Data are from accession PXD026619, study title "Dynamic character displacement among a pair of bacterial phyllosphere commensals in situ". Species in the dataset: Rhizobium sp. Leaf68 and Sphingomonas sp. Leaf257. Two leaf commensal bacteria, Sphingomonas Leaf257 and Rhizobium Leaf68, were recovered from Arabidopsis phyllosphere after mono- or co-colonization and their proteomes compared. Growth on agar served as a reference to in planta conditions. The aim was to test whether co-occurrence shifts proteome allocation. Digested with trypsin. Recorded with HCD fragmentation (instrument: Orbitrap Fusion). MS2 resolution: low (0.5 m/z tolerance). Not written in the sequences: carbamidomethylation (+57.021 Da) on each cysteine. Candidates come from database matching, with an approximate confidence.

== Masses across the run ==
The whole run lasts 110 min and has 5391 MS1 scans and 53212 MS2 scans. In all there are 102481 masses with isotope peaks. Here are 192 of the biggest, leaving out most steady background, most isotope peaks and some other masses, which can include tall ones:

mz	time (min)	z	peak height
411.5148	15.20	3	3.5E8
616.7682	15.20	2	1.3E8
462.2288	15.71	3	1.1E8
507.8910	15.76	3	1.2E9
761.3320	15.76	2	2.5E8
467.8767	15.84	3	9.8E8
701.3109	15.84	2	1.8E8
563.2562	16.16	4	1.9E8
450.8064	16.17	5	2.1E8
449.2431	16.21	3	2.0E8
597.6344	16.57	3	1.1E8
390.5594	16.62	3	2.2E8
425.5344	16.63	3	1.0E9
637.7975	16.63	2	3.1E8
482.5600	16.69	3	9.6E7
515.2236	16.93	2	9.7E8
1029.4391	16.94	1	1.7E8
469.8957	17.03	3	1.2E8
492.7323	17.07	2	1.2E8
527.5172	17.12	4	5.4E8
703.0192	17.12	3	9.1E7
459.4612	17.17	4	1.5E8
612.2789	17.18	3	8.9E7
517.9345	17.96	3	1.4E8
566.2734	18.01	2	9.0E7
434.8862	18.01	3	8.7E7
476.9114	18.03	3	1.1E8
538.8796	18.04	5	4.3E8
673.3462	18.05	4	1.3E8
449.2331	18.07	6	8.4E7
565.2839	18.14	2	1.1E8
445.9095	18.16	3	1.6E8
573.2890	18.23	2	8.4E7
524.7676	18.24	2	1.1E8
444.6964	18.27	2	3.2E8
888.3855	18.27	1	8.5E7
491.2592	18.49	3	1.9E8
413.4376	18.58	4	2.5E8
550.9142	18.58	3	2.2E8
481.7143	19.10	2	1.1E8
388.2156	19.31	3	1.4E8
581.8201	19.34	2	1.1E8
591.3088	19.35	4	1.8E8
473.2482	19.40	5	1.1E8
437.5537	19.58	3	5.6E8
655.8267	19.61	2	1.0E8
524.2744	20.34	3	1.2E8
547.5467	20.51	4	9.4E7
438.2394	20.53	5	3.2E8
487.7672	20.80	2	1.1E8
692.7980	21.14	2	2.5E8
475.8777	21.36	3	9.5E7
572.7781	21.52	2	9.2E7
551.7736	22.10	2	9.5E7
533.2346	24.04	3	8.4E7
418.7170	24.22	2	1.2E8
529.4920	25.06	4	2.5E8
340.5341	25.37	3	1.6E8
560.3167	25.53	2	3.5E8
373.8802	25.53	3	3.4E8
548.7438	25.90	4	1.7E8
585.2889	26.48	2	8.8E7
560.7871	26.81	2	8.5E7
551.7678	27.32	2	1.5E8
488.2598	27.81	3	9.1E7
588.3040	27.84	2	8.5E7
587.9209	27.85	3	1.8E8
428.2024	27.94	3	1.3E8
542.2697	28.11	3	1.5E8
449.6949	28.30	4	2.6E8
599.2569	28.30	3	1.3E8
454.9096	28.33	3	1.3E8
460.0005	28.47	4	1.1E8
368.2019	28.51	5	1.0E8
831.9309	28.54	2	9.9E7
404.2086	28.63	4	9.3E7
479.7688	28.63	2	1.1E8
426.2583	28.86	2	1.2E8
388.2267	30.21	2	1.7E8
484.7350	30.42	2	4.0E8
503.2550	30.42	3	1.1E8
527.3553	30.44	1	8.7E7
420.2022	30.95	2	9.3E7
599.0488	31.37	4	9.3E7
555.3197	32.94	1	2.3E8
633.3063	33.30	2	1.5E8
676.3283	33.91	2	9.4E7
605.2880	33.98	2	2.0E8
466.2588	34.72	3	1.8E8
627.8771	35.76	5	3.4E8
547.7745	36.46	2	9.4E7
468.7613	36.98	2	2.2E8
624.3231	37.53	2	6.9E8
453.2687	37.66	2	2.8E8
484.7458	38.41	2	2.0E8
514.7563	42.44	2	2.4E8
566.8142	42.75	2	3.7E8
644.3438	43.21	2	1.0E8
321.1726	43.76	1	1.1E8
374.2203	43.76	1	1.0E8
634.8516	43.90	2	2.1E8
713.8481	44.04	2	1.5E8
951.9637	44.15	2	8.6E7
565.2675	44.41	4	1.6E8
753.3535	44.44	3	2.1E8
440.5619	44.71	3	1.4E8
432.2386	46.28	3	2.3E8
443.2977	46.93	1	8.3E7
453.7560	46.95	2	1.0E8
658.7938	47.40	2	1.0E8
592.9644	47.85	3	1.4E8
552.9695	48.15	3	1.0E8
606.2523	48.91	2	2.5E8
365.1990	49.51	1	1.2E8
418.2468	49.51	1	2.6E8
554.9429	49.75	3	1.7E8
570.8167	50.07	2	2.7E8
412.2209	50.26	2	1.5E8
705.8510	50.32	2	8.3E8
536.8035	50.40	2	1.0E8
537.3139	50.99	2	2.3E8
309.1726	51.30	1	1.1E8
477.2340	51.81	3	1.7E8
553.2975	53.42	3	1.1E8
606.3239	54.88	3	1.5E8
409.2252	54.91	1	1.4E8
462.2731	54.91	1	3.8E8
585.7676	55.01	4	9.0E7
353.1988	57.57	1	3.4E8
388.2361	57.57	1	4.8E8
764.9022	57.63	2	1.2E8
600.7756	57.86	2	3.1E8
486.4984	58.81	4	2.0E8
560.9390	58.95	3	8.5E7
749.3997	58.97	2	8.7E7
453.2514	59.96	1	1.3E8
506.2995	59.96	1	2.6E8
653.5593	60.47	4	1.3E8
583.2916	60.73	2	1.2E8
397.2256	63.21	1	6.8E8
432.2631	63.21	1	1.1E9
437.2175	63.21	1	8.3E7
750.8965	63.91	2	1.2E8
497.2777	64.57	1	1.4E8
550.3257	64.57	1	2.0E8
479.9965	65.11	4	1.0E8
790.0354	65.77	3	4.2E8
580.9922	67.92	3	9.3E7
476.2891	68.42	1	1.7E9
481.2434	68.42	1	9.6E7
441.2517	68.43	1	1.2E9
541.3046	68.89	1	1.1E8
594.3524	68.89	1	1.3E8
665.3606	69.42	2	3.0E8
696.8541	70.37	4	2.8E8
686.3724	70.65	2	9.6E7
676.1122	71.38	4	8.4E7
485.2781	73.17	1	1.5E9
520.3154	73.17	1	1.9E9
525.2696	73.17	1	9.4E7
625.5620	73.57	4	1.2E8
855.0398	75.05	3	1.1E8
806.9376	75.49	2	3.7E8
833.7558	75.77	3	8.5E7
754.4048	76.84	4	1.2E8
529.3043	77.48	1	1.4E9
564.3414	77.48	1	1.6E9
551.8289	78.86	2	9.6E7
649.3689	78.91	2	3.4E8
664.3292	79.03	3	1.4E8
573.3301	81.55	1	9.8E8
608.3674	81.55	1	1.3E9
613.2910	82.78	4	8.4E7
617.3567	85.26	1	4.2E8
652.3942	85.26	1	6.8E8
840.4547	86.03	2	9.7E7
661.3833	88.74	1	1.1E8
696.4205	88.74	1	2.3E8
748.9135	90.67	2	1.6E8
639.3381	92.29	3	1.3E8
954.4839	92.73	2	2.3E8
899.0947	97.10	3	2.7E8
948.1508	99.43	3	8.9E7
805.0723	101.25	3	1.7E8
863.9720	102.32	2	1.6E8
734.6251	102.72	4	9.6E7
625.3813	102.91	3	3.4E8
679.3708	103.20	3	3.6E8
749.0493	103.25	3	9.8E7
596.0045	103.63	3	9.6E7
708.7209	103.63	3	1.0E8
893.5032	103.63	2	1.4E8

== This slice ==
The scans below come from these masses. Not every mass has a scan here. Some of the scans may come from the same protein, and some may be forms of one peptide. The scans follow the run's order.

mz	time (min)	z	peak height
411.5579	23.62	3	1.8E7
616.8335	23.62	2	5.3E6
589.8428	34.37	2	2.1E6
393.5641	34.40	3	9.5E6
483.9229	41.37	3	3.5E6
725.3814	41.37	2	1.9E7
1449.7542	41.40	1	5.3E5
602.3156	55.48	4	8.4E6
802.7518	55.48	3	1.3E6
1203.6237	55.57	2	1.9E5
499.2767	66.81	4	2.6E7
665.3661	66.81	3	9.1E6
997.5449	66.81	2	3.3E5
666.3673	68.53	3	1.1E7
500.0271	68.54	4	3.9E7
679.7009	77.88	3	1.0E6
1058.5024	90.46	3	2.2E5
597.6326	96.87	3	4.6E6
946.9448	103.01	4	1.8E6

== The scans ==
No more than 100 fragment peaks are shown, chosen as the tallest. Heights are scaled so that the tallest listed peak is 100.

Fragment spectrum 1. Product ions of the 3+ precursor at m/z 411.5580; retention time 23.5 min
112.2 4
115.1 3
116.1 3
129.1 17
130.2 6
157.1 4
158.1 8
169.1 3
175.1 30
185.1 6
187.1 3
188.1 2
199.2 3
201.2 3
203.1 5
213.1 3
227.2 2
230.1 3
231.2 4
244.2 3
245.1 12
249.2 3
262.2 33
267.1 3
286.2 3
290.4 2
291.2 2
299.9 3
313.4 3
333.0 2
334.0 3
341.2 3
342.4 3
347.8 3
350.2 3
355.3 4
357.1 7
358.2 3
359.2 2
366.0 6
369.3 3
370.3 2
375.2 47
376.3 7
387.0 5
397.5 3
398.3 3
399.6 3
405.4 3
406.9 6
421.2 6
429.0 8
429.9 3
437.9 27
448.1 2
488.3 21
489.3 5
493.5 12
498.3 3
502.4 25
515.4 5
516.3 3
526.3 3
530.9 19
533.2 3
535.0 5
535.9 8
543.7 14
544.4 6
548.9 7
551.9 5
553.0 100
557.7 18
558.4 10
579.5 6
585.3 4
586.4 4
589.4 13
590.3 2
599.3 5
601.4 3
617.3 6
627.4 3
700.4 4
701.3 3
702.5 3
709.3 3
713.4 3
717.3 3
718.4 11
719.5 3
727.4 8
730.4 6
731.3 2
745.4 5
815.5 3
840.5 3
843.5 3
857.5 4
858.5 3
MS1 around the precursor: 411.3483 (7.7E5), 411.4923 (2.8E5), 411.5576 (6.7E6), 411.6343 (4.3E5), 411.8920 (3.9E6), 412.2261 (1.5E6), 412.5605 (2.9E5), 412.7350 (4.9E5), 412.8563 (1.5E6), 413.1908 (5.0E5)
Labelled peaks: 553.0 is y9++; 375.2 is y3; 262.2 is y2; 175.1 is y1; 437.9 is y7++; 502.4 is y8++; 488.3 is y4; 129.1 is b2; 589.4 is y5; 245.1 is y2-NH3 or y4++; 493.5 is y8-H2O++; 718.4 is y6; 158.1 is y1-NH3; 727.4 is b7-H2O; 376.3 is y3 isotope; 489.3 is y4 isotope; 745.4 is b7; 719.5 is y6 isotope; 230.1 is b3; 590.3 is y5 isotope
Interpretation: GATERETLISR [secure, 99%]

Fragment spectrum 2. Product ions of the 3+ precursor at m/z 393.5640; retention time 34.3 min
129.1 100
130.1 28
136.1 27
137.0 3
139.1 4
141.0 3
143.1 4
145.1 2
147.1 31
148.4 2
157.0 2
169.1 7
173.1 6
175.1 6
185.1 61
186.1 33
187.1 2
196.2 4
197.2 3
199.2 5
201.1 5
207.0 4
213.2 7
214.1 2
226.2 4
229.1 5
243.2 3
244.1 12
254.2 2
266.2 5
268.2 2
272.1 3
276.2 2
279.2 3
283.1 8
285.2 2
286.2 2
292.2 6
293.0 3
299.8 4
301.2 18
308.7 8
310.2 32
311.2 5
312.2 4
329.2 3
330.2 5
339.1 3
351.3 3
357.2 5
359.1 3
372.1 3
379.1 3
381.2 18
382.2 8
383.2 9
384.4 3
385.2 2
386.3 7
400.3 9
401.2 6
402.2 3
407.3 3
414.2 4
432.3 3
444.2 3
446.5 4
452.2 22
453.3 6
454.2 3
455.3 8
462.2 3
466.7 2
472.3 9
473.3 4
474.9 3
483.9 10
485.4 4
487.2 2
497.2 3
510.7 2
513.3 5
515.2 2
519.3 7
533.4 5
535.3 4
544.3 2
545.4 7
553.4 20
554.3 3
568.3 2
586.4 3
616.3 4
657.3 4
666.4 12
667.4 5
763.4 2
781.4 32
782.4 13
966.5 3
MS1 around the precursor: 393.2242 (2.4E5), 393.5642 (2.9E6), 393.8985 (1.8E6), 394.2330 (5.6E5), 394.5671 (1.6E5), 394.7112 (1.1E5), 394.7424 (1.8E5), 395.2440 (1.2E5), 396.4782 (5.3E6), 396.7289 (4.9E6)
Labelled peaks: 129.1 is y1-H2O; 185.1 is a2; 781.4 is y7; 310.2 is y2; 147.1 is y1; 136.1 is Y immonium; 452.2 is y4; 553.4 is y5; 381.2 is y3; 782.4 is y7 isotope; 666.4 is y6; 483.9 is y9++; 213.2 is b2; 453.3 is y4 isotope; 513.3 is b5; 667.4 is y6 isotope; 966.5 is y9; 554.3 is y5 isotope
Interpretation: LVGKDITAAYK [secure, 99%]

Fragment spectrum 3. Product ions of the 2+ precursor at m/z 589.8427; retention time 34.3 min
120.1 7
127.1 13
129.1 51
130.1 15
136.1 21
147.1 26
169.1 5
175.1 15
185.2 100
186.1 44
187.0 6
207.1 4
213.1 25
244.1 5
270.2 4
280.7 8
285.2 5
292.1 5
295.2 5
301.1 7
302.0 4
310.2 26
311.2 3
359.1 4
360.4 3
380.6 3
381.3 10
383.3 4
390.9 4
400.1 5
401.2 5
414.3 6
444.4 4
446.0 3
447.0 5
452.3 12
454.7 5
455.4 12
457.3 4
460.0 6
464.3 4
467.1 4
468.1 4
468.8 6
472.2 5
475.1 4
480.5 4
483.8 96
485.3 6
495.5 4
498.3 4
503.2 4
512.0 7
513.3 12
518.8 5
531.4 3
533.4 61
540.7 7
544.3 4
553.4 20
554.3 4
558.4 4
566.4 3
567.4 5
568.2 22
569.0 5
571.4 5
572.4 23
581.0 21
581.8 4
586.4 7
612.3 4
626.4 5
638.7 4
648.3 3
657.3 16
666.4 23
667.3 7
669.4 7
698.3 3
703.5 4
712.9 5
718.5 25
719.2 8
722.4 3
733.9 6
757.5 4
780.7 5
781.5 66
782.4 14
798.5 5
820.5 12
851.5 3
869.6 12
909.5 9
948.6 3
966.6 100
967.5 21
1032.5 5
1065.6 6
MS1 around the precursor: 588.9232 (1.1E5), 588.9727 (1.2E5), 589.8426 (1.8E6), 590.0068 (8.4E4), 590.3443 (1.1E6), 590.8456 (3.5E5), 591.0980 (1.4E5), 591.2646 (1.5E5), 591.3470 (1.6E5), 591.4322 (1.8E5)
Same neutral mass as scan 2, in a different charge state and at about the same time. The peaks in common include scan 2's y1, y2, y4, y5, y6, y7, y9 and y9++.
Labelled peaks: 185.2 is a2; 966.6 is y9; 483.8 is y9++; 781.5 is y7; 533.4 is y10++; 129.1 is y1-H2O; 147.1 is y1; 310.2 is y2; 213.1 is b2; 666.4 is y6; 581.0 is precursor-H2O++; 136.1 is Y immonium; 967.5 is y9 isotope; 553.4 is y5; 782.4 is y7 isotope; 452.3 is y4; 869.6 is b9; 513.3 is b5; 455.4 is y8++; 381.3 is y3 or b4-NH3; 909.5 is y8; 667.3 is y6 isotope; 1065.6 is y10; 485.3 is a5; 626.4 is b6; 798.5 is b8; 1032.5 is b10; 554.3 is y5 isotope; 270.2 is b3; 851.5 is b9-H2O; 948.6 is y9-H2O
Interpretation: LVGKDITAAYK [secure, 99%]

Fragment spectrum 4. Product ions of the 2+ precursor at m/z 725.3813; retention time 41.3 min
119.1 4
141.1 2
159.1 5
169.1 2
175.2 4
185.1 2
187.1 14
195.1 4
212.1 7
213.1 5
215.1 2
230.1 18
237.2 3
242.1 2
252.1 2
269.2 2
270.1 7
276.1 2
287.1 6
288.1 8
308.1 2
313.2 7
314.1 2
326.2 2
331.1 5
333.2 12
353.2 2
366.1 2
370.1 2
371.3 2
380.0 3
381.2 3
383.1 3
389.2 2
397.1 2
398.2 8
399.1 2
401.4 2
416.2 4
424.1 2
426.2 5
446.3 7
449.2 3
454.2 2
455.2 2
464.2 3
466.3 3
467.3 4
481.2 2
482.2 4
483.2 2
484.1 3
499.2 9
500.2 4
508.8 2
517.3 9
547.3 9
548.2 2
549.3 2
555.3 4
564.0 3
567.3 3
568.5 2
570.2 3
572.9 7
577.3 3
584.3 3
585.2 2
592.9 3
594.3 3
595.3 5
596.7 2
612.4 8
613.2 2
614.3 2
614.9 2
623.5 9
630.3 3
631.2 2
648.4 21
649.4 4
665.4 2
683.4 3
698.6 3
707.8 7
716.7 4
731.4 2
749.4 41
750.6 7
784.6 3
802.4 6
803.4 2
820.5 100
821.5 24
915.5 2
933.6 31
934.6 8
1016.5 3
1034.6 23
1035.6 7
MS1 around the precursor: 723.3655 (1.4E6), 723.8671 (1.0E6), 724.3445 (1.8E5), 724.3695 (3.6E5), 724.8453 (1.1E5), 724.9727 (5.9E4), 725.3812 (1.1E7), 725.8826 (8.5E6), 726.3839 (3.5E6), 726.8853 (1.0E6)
Labelled peaks: 820.5 is y8; 749.4 is y7; 933.6 is y9; 821.5 is y8 isotope; 1034.6 is y10; 648.4 is y6; 187.1 is b2; 333.2 is y3; 547.3 is y5; 623.5 is y12-H2O++; 517.3 is b5; 499.2 is b5-H2O; 398.2 is b4-H2O; 288.1 is b3; 612.4 is b6-H2O; 934.6 is y9 isotope; 270.1 is b3-H2O; 446.3 is y4; 1035.6 is y10 isotope; 750.6 is y7 isotope; 159.1 is a2; 649.4 is y6 isotope; 416.2 is b4; 175.2 is y1; 683.4 is b7-H2O; 731.4 is y7-H2O; 276.1 is y2; 548.2 is y5 isotope
Interpretation: GETQTIATTTLGTR [secure, 99%]

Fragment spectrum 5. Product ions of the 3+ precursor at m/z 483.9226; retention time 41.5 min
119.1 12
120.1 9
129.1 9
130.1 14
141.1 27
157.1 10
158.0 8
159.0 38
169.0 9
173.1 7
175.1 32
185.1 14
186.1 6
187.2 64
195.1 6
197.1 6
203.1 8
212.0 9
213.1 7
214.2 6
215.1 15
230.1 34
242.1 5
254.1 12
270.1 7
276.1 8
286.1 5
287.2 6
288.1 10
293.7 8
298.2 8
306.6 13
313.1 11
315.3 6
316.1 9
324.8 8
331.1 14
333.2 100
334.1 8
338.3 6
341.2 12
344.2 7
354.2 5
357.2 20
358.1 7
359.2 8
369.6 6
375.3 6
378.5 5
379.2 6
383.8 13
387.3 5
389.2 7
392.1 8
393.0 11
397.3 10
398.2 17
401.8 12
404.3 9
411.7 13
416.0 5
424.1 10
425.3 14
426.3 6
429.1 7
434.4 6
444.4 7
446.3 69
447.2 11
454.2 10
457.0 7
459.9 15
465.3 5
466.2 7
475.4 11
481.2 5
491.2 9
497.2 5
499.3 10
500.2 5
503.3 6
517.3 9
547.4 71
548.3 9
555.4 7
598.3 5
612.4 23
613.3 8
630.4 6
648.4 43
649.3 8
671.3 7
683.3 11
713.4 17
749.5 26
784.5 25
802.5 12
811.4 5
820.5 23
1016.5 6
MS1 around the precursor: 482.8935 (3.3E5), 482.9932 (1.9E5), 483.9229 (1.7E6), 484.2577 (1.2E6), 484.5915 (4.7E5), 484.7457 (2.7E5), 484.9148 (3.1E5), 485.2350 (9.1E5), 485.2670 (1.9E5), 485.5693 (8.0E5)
The same neutral mass as scan 4, in a different charge state and at about the same time. The peaks in common include scan 4's y1, y2, y3, y4, y5, y6, y7 and y8.
Labelled peaks: 333.2 is y3; 547.4 is y5; 446.3 is y4; 187.2 is b2; 648.4 is y6; 159.0 is a2; 175.1 is y1; 749.5 is y7; 612.4 is b6-H2O; 820.5 is y8; 398.2 is b4-H2O; 401.8 is b8++ or y8-H2O++; 802.5 is b8 or y8-H2O; 393.0 is b8-H2O++; 447.2 is y4 isotope; 288.1 is b3; 499.3 is b5-H2O; 517.3 is b5; 548.3 is y5 isotope; 324.8 is y6++; 276.1 is y2; 649.3 is y6 isotope; 315.3 is y3-H2O; 375.3 is y7++
Interpretation: GETQTIATTTLGTR [secure, 99%]

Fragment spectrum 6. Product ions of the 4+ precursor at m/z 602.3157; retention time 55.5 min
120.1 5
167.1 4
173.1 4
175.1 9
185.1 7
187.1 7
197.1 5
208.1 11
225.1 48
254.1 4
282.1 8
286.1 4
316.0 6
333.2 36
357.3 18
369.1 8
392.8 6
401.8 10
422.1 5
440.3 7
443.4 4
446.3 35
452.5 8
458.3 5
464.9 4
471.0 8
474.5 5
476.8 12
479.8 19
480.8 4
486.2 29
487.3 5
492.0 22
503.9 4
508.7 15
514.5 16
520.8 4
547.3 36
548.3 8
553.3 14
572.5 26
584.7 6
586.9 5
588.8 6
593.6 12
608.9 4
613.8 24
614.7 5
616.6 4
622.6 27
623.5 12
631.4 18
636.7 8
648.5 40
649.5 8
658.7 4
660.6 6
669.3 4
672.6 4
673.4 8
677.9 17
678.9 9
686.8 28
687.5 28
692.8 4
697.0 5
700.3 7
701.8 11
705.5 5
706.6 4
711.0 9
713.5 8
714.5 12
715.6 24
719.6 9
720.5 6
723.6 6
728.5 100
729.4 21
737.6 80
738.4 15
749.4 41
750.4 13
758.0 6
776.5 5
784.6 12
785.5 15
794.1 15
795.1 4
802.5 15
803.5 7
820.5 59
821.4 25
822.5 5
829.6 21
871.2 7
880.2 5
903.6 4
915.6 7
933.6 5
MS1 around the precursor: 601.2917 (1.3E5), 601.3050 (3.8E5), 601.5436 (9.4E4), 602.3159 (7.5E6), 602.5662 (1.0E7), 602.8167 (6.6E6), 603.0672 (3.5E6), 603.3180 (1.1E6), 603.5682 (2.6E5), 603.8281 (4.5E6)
Relative to scan 4, this peptide measures about 956.49 Da heavier. The peaks in common include that scan's y1, y3, y4, y5, y6, y7, y8 and y9.
Labelled peaks: 728.5 is b14-H2O++ or y21+++; 737.6 is b14++; 820.5 is y8; 225.1 is b2; 749.4 is y7; 648.5 is y6; 333.2 is y3; 547.3 is y5; 446.3 is y4; 686.8 is b13++; 572.5 is b11++; 821.4 is y8 isotope; 829.6 is b16++; 677.9 is b13-H2O++; 802.5 is y8-H2O; 794.1 is b15++; 553.3 is b6; 750.4 is y7 isotope; 175.1 is y1; 649.5 is y6 isotope; 369.1 is b4; 548.3 is y5 isotope; 282.1 is b3; 440.3 is b5; 700.3 is b7; 120.1 is F immonium; 933.6 is y9; 697.0 is y13++; 197.1 is a2
Interpretation: SHGSALFTRGETQTIATTTLGTR [secure, 99%]

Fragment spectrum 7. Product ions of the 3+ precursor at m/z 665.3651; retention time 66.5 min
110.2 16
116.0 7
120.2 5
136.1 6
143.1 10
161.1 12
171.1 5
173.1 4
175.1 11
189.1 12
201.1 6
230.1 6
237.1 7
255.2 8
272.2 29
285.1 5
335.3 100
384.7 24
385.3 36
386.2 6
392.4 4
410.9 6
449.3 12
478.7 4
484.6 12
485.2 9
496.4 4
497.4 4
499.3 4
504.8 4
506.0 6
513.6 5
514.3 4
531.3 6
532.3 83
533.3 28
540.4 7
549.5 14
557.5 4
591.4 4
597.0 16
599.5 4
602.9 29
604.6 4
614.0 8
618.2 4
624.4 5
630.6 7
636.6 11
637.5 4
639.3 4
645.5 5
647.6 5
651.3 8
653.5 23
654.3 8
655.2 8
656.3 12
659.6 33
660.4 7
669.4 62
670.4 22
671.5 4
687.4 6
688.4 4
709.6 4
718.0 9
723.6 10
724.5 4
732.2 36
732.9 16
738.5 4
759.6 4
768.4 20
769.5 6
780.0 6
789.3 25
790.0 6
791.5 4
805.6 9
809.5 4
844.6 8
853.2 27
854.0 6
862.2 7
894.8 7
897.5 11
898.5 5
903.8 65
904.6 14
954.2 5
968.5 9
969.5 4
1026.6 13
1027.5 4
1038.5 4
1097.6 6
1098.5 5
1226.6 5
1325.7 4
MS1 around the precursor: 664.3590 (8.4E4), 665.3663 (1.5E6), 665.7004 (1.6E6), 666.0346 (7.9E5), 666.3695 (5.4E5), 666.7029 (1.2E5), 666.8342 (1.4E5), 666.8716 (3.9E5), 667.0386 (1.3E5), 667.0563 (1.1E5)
Labelled peaks: 335.3 is y5++; 532.3 is y4; 903.8 is y15++; 669.4 is y5; 385.3 is y3; 732.2 is b13++ or y12++; 659.6 is precursor-H2O+++; 602.9 is y15+++; 272.2 is y2; 533.3 is y4 isotope; 853.2 is y14++ or b15-H2O++; 789.3 is y13++; 384.7 is y6++; 768.4 is y6; 110.2 is H immonium; 549.5 is y9++ or b10++; 1026.6 is b9; 189.1 is b2; 484.6 is y8++; 161.1 is a2; 449.3 is b8++ or y7++; 175.1 is y1; 636.6 is y16+++; 897.5 is y7 or b8; 723.6 is y12-H2O++ or b13-NH3++; 805.6 is b14++; 968.5 is y8; 255.2 is y2-NH3; 614.0 is b11++; 862.2 is b15++; 386.2 is y3 isotope; 531.3 is b5; 687.4 is b6; 769.5 is y6 isotope; 954.2 is y16++; 171.1 is b2-H2O; 120.2 is F immonium; 1226.6 is b11; 1027.5 is b9 isotope; 1325.7 is b12; 969.5 is y8 isotope
Interpretation: STTQIRPIEAEVHFLPR [secure, 99%]

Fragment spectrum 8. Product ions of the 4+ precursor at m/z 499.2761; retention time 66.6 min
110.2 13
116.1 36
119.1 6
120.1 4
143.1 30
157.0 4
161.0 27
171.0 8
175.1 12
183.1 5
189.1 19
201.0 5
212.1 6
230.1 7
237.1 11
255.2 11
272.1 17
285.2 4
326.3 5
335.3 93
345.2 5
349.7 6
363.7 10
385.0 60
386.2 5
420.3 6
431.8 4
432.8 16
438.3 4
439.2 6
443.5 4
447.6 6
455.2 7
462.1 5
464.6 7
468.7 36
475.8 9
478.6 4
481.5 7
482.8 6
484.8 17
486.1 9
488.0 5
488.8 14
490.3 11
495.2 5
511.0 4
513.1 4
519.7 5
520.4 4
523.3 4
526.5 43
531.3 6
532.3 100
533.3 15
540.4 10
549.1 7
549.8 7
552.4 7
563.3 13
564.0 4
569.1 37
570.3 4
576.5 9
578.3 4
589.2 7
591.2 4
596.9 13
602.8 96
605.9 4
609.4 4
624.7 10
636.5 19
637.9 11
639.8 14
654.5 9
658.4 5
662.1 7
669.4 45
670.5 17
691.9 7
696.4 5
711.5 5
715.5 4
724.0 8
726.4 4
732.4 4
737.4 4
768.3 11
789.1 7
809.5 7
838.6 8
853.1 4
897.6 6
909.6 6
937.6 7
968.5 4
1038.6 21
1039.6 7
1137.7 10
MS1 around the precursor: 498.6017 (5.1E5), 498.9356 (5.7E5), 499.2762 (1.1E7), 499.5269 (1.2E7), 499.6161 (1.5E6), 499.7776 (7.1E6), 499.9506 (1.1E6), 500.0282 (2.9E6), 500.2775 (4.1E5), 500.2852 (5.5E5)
Same neutral mass as scan 7, in a different charge state and at about the same time. Recurring here: that scan's y5, y5++, y6, y8, y8++, y13++, y15+++ and y16+++.
Labelled peaks: 532.3 is y4; 602.8 is y15+++; 335.3 is y5++; 669.4 is y5; 526.5 is y13+++; 569.1 is y14+++; 161.0 is a2; 636.5 is y16+++; 189.1 is b2; 484.8 is y8++; 670.5 is y5 isotope; 272.1 is y2; 533.3 is y4 isotope; 596.9 is y10-H2O++ or y15-H2O+++; 175.1 is y1; 768.3 is y6; 255.2 is y2-NH3; 540.4 is b10-H2O++ or y9-H2O++; 475.8 is y8-H2O++; 654.5 is y11++ or b12-H2O++; 171.0 is b2-H2O; 789.1 is y13++; 531.3 is b5; 968.5 is y8; 605.9 is y10++
Interpretation: STTQIRPIEAEVHFLPR [secure, 99%]

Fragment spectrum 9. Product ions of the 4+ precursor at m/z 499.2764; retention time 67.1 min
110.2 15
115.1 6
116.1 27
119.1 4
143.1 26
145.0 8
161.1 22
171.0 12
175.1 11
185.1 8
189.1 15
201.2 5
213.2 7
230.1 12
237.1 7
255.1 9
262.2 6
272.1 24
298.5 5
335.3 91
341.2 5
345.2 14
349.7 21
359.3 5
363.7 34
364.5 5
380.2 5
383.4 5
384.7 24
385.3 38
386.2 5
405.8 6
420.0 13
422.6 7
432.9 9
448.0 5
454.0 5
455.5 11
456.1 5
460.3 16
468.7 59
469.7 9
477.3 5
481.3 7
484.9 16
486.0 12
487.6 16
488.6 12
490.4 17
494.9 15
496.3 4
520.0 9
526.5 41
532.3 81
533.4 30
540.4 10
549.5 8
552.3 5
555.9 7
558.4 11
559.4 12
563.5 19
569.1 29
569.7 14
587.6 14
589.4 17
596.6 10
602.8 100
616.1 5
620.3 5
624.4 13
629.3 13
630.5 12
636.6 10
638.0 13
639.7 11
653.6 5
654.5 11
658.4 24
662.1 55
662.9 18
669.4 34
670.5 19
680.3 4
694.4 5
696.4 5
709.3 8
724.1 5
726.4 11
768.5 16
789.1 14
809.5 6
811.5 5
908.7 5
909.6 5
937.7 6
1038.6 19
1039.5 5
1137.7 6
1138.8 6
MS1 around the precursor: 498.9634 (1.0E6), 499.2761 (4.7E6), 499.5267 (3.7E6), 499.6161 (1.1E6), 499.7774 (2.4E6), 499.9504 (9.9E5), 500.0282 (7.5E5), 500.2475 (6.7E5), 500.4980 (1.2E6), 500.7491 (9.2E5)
Same precursor as scan 8 and at about the same time. Shared peaks include that scan's y5, y5++, y6, y8++, y13++, y13+++, y15+++ and y16+++.
Labelled peaks: 602.8 is y15+++; 335.3 is y5++; 532.3 is y4; 526.5 is y13+++; 385.3 is y3; 669.4 is y5; 533.4 is y4 isotope; 272.1 is y2; 161.1 is a2; 670.5 is y5 isotope; 484.9 is y8++; 768.5 is y6; 110.2 is H immonium; 189.1 is b2; 494.9 is precursor-H2O++++; 789.1 is y13++; 171.0 is b2-H2O; 175.1 is y1; 654.5 is y11++ or b12-H2O++; 636.6 is y16+++; 540.4 is b10-H2O++ or y9-H2O++; 255.1 is y2-NH3; 262.2 is a3; 386.2 is y3 isotope
Interpretation: STTQIRPIEAEVHFLPR [secure, 99%]

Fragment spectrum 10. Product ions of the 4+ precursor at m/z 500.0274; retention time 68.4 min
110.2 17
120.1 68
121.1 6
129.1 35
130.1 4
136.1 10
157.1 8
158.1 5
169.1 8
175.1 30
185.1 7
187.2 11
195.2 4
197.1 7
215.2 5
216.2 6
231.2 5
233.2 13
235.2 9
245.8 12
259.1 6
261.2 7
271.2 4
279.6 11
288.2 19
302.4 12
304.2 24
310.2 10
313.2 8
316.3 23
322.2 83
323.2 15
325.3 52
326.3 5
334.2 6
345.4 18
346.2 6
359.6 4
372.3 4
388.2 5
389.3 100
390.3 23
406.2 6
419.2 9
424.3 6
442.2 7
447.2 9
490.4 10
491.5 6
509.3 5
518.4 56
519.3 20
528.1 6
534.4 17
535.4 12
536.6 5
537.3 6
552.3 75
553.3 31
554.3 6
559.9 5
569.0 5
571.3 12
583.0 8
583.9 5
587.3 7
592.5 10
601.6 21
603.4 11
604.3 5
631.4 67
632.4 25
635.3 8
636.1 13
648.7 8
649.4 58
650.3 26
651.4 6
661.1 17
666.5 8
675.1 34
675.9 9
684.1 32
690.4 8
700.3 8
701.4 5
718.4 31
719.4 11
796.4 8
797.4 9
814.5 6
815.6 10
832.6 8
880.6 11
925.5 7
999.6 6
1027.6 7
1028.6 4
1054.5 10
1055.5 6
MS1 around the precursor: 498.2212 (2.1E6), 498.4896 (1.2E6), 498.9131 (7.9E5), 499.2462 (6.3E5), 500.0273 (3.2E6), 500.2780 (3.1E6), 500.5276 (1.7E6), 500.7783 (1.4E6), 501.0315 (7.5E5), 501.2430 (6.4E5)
Labelled peaks: 389.3 is y3; 322.2 is b3; 552.3 is y4; 120.1 is F immonium; 631.4 is b6; 649.4 is y5; 518.4 is b5; 325.3 is y5++; 675.1 is b12++; 684.1 is y11++; 553.3 is y4 isotope; 175.1 is y1; 650.3 is y5 isotope; 304.2 is b3-H2O; 316.3 is b6++; 390.3 is y3 isotope; 601.6 is b11++; 519.3 is b5 isotope; 288.2 is y2; 110.2 is H immonium; 534.4 is y4-H2O; 603.4 is a6; 490.4 is a5; 136.1 is Y immonium; 815.6 is b8; 1054.5 is y8; 419.2 is b4; 583.0 is y9-H2O++; 157.1 is a2 or y1-H2O; 635.3 is y10++; 796.4 is y6; 925.5 is y7; 185.1 is b2; 1055.5 is y8 isotope; 372.3 is y3-NH3; 271.2 is y2-NH3; 195.2 is y3++
Interpretation: ALHPVLPSKEEFPYTIR [secure, 99%]

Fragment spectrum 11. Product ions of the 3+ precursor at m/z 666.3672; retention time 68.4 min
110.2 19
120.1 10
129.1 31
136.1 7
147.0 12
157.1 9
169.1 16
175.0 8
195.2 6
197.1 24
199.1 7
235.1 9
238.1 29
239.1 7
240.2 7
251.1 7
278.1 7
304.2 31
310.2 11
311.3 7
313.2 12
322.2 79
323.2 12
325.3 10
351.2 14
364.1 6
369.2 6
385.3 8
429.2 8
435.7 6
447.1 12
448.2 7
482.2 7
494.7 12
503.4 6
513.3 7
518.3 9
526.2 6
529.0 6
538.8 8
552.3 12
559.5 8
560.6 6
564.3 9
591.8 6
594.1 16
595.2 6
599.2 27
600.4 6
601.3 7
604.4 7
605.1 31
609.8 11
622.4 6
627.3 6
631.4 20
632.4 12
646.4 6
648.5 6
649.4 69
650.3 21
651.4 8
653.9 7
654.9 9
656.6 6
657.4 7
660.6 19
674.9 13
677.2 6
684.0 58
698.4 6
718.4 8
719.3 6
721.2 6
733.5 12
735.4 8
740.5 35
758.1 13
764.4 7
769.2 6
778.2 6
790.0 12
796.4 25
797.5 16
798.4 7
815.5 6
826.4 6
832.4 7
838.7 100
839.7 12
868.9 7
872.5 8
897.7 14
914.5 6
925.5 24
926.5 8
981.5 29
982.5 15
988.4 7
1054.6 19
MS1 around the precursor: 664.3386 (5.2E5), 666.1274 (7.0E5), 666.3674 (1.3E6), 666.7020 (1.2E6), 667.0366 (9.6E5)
Same neutral mass as scan 10, at another charge and at about the same time. Recurring here: scan 10's y3++, y4, y5, y5++, y6, y7, y8 and y11++.
Labelled peaks: 838.7 is y14++; 322.2 is b3; 649.4 is y5; 684.0 is y11++; 740.5 is y12++; 605.1 is y15+++; 304.2 is b3-H2O; 796.4 is y6; 925.5 is y7; 650.3 is y5 isotope; 631.4 is b6; 110.2 is H immonium; 1054.6 is y8; 660.6 is precursor-H2O+++; 674.9 is b12++ or y11-H2O++; 552.3 is y4; 790.0 is y13++; 325.3 is y5++; 120.1 is F immonium; 157.1 is y1-H2O or a2; 518.3 is b5; 559.5 is y14+++; 926.5 is y7 isotope; 136.1 is Y immonium; 815.5 is b8; 195.2 is y3++
Interpretation: ALHPVLPSKEEFPYTIR [secure, 99%]

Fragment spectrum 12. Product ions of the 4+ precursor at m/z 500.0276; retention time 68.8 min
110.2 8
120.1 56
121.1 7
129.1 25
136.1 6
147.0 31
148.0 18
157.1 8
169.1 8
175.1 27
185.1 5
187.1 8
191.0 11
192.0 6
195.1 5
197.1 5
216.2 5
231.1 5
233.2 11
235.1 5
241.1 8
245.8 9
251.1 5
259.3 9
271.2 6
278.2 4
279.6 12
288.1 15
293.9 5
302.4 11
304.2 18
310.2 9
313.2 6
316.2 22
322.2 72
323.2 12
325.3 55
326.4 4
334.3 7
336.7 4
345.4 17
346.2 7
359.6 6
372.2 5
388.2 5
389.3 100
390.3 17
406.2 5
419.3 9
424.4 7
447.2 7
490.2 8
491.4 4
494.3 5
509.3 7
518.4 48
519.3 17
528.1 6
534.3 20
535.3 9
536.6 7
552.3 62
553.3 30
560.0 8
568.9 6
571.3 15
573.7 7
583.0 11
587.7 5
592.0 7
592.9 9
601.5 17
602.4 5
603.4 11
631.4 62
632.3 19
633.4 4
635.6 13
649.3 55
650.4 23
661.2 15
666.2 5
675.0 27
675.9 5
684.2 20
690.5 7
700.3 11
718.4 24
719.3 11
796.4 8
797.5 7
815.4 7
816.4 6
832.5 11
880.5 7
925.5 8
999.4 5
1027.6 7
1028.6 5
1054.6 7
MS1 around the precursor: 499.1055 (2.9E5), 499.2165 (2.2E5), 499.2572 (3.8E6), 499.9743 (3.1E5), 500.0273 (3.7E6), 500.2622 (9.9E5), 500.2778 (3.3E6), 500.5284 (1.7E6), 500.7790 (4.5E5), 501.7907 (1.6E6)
Same precursor as scan 10 and at about the same time. The peaks in common include that scan's y2, y3, y4, y5, y5++, y6, y10++ and y11++.
Labelled peaks: 389.3 is y3; 322.2 is b3; 631.4 is b6; 552.3 is y4; 120.1 is F immonium; 649.3 is y5; 325.3 is y5++; 518.4 is b5; 553.3 is y4 isotope; 175.1 is y1; 675.0 is b12++ or y11-H2O++; 650.4 is y5 isotope; 316.2 is b6++; 684.2 is y11++; 534.3 is y4-H2O; 304.2 is b3-H2O; 390.3 is y3 isotope; 519.3 is b5 isotope; 601.5 is b11++; 288.1 is y2; 635.6 is y10++; 603.4 is a6; 419.3 is b4; 110.2 is H immonium; 796.4 is y6; 815.4 is b8; 592.0 is y9++; 271.2 is y2-NH3; 136.1 is Y immonium; 185.1 is b2
Interpretation: ALHPVLPSKEEFPYTIR [secure, 99%]

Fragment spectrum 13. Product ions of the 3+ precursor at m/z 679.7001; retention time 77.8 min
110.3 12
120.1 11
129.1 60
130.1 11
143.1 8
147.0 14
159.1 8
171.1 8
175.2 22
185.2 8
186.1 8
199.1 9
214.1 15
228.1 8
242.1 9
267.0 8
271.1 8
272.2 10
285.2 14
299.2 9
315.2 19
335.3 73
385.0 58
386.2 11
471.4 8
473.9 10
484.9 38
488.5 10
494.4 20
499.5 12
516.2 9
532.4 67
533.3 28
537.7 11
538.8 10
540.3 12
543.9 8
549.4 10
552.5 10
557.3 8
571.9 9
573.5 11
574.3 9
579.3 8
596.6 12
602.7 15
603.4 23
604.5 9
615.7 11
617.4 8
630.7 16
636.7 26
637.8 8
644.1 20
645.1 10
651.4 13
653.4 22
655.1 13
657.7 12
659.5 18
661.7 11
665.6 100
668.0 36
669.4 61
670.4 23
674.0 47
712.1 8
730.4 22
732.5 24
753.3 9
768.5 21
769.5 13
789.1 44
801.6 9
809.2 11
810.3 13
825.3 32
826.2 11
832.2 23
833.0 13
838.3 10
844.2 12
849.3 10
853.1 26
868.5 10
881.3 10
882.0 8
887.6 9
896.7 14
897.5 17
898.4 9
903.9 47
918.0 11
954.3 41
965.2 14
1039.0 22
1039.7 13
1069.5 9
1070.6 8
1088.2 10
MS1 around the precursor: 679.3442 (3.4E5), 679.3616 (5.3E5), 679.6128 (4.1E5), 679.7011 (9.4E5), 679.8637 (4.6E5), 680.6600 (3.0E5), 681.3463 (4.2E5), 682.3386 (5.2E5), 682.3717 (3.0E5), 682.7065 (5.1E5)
Relative to scan 9, this peptide measures about 43.00 Da heavier. The peaks in common include that scan's y1, y2, y4, y5, y5++, y6, y8++ and y13++.
Labelled peaks: 335.3 is y5++; 532.4 is y4; 669.4 is y5; 385.0 is y6++; 903.9 is y15++; 674.0 is precursor-H2O+++; 789.1 is y13++; 954.3 is y16++; 484.9 is y8++; 533.3 is y4 isotope; 853.1 is y14++; 732.5 is y12++; 670.4 is y5 isotope; 730.4 is b6; 175.2 is y1; 768.5 is y6; 897.5 is y7; 214.1 is b2-H2O; 651.4 is y5-H2O; 769.5 is y6 isotope; 120.1 is F immonium; 549.4 is y9++; 272.2 is y2; 1069.5 is b9; 898.4 is y7 isotope; 753.3 is b13++; 267.0 is y4++; 557.3 is b5-NH3; 1070.6 is b9 isotope
Interpretation: (carb)-STTQIRPIEAEVHFLPR [probable, 85%]; anything else [outside chance, 15%]

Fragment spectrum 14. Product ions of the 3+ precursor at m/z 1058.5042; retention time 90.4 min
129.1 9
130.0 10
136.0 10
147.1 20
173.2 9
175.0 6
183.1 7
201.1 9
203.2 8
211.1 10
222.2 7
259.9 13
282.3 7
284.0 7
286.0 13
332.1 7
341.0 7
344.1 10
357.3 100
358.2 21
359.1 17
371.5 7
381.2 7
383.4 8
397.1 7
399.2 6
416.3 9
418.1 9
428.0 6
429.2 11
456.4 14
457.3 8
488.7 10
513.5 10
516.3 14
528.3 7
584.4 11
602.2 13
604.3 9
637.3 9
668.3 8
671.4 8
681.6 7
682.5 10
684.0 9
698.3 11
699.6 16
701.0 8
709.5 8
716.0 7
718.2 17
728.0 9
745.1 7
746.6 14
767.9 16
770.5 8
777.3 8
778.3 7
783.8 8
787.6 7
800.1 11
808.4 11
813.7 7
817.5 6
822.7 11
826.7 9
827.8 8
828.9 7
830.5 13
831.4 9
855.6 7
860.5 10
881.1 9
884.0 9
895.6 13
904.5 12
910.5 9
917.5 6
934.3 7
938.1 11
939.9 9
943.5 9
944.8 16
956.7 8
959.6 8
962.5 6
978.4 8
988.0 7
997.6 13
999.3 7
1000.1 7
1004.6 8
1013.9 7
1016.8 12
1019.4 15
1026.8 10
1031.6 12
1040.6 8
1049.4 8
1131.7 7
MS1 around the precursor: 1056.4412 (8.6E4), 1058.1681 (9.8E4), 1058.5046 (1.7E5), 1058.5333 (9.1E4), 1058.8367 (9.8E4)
Labelled peaks: 357.3 is y3; 358.2 is y3 isotope; 147.1 is y1; 516.3 is b5; 456.4 is y4; 830.5 is y8; 997.6 is y20++; 584.4 is y6; 513.5 is y5; 130.0 is y1-NH3; 173.2 is a2; 943.5 is y9; 129.1 is y1-H2O; 201.1 is b2; 831.4 is y8 isotope; 1004.6 is b10; 183.1 is b2-H2O; 962.5 is b20-H2O++
Interpretation: VTSDITESNGSSSMATVCGGSLSLMDAGVPLK via the M+2 peak [probable, 90%]

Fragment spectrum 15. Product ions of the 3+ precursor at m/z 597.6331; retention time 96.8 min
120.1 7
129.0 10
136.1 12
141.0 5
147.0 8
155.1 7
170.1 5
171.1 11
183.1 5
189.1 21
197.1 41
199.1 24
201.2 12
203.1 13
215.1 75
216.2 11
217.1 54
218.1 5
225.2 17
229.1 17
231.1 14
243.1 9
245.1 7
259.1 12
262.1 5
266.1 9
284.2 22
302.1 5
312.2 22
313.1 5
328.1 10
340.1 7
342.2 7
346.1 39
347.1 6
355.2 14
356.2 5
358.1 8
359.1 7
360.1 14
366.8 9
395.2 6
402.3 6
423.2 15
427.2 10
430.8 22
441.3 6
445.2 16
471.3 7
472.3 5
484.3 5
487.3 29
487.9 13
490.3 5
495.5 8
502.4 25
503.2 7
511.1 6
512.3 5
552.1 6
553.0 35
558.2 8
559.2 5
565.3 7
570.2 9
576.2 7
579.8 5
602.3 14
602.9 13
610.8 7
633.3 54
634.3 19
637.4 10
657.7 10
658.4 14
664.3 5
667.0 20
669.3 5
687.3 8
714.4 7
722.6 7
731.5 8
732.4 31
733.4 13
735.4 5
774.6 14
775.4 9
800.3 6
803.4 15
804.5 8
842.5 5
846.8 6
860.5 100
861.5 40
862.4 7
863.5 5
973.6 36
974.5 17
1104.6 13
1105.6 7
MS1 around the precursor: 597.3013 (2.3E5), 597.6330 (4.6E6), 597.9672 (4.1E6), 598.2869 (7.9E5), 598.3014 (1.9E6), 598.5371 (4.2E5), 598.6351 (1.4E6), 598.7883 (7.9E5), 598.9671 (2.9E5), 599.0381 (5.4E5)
Labelled peaks: 860.5 is y8; 215.1 is a2; 633.3 is y5; 861.5 is y8 isotope; 973.6 is y9; 553.0 is y10++; 732.4 is y6; 487.3 is y9++; 502.4 is y4; 284.2 is y2; 430.8 is y8++; 312.2 is b3-H2O; 667.0 is y12++; 634.3 is y5 isotope; 974.5 is y9 isotope; 225.2 is b2-H2O; 445.2 is y12+++; 803.4 is y7; 355.2 is y3; 602.3 is y11++; 1104.6 is y10; 733.4 is y6 isotope; 366.8 is y6++; 243.1 is b2; 570.2 is b5-H2O; 804.5 is y7 isotope; 731.5 is y13++; 687.3 is b6; 147.0 is y1; 1105.6 is y10 isotope; 120.1 is F immonium; 714.4 is y6-H2O; 503.2 is y4 isotope; 441.3 is b4-H2O; 669.3 is b6-H2O; 484.3 is y4-H2O
Interpretation: ELSEEVMLGAVMFAHK [secure, 99%]

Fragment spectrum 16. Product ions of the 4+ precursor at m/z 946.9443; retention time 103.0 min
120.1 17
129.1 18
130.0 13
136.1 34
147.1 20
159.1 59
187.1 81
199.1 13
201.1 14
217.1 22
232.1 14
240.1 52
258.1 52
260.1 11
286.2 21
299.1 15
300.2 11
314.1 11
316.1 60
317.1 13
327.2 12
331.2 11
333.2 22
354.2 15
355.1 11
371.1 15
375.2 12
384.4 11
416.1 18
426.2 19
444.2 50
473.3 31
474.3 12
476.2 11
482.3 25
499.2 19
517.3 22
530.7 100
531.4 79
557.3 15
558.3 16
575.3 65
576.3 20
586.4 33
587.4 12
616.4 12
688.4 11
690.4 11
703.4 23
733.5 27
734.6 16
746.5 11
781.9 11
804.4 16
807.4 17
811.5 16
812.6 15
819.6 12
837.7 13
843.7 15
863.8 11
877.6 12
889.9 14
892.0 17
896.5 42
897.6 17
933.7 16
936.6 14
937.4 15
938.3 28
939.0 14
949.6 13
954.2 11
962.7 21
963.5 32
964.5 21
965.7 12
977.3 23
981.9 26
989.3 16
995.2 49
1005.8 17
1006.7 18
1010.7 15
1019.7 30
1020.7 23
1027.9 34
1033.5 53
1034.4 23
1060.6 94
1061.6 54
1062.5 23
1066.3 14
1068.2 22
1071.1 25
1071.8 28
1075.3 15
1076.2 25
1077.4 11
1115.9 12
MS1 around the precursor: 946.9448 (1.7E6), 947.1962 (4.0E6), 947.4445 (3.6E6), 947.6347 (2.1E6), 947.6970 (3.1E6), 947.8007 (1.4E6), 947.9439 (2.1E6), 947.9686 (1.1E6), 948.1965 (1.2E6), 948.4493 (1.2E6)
Labelled peaks: 1060.6 is y10; 187.1 is b2; 575.3 is b5; 316.1 is b3; 159.1 is a2; 1061.6 is y10 isotope; 1033.5 is y27+++; 444.2 is b4; 995.2 is y26+++; 136.1 is Y immonium; 963.5 is y9; 703.4 is y7; 517.3 is y5; 964.5 is y9 isotope; 576.3 is b5 isotope; 426.2 is b4-H2O; 120.1 is F immonium; 933.7 is y16++; 557.3 is b5-H2O; 232.1 is y2; 616.4 is y6; 331.2 is y3; 688.4 is b6
Interpretation: DAEQMIDGLNGLSYQHFMLHYNFPPYSVGEVGR [secure, 99%]

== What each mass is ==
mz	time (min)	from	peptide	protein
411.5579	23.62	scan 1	GATERETLISR	pnp
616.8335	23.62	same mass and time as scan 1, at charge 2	GATERETLISR	pnp
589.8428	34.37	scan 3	LVGKDITAAYK	pnp
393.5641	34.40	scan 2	LVGKDITAAYK	pnp
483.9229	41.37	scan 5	GETQTIATTTLGTR	pnp
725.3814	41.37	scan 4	GETQTIATTTLGTR	pnp
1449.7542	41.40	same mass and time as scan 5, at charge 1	GETQTIATTTLGTR	pnp
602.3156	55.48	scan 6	SHGSALFTRGETQTIATTTLGTR	pnp
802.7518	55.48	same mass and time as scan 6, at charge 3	SHGSALFTRGETQTIATTTLGTR	pnp
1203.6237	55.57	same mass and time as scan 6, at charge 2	SHGSALFTRGETQTIATTTLGTR	pnp
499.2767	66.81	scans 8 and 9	STTQIRPIEAEVHFLPR	pnp
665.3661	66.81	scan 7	STTQIRPIEAEVHFLPR	pnp
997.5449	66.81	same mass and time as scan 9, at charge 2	STTQIRPIEAEVHFLPR	pnp
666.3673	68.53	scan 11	ALHPVLPSKEEFPYTIR	pnp
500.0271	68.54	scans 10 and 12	ALHPVLPSKEEFPYTIR	pnp
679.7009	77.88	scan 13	(carb)-STTQIRPIEAEVHFLPR	pnp
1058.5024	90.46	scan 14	VTSDITESNGSSSMATVCGGSLSLMDAGVPLK via the M+2 peak	pnp
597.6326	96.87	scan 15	ELSEEVMLGAVMFAHK	pnp
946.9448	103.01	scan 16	DAEQMIDGLNGLSYQHFMLHYNFPPYSVGEVGR	pnp

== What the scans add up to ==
- Scans 1, 2, 3, 4, 5, 6, 7, 8, 9, 10, 11, 12, 13, 14, 15 and 16: 9 peptides of Polyribonucleotide nucleotidyltransferase (pnp, A0ABU5LRA0, Sphingomonas sanguinis). These scans cover residues 83-93, 195-210, 249-259, 319-391 and 409-457 of its 777 residues.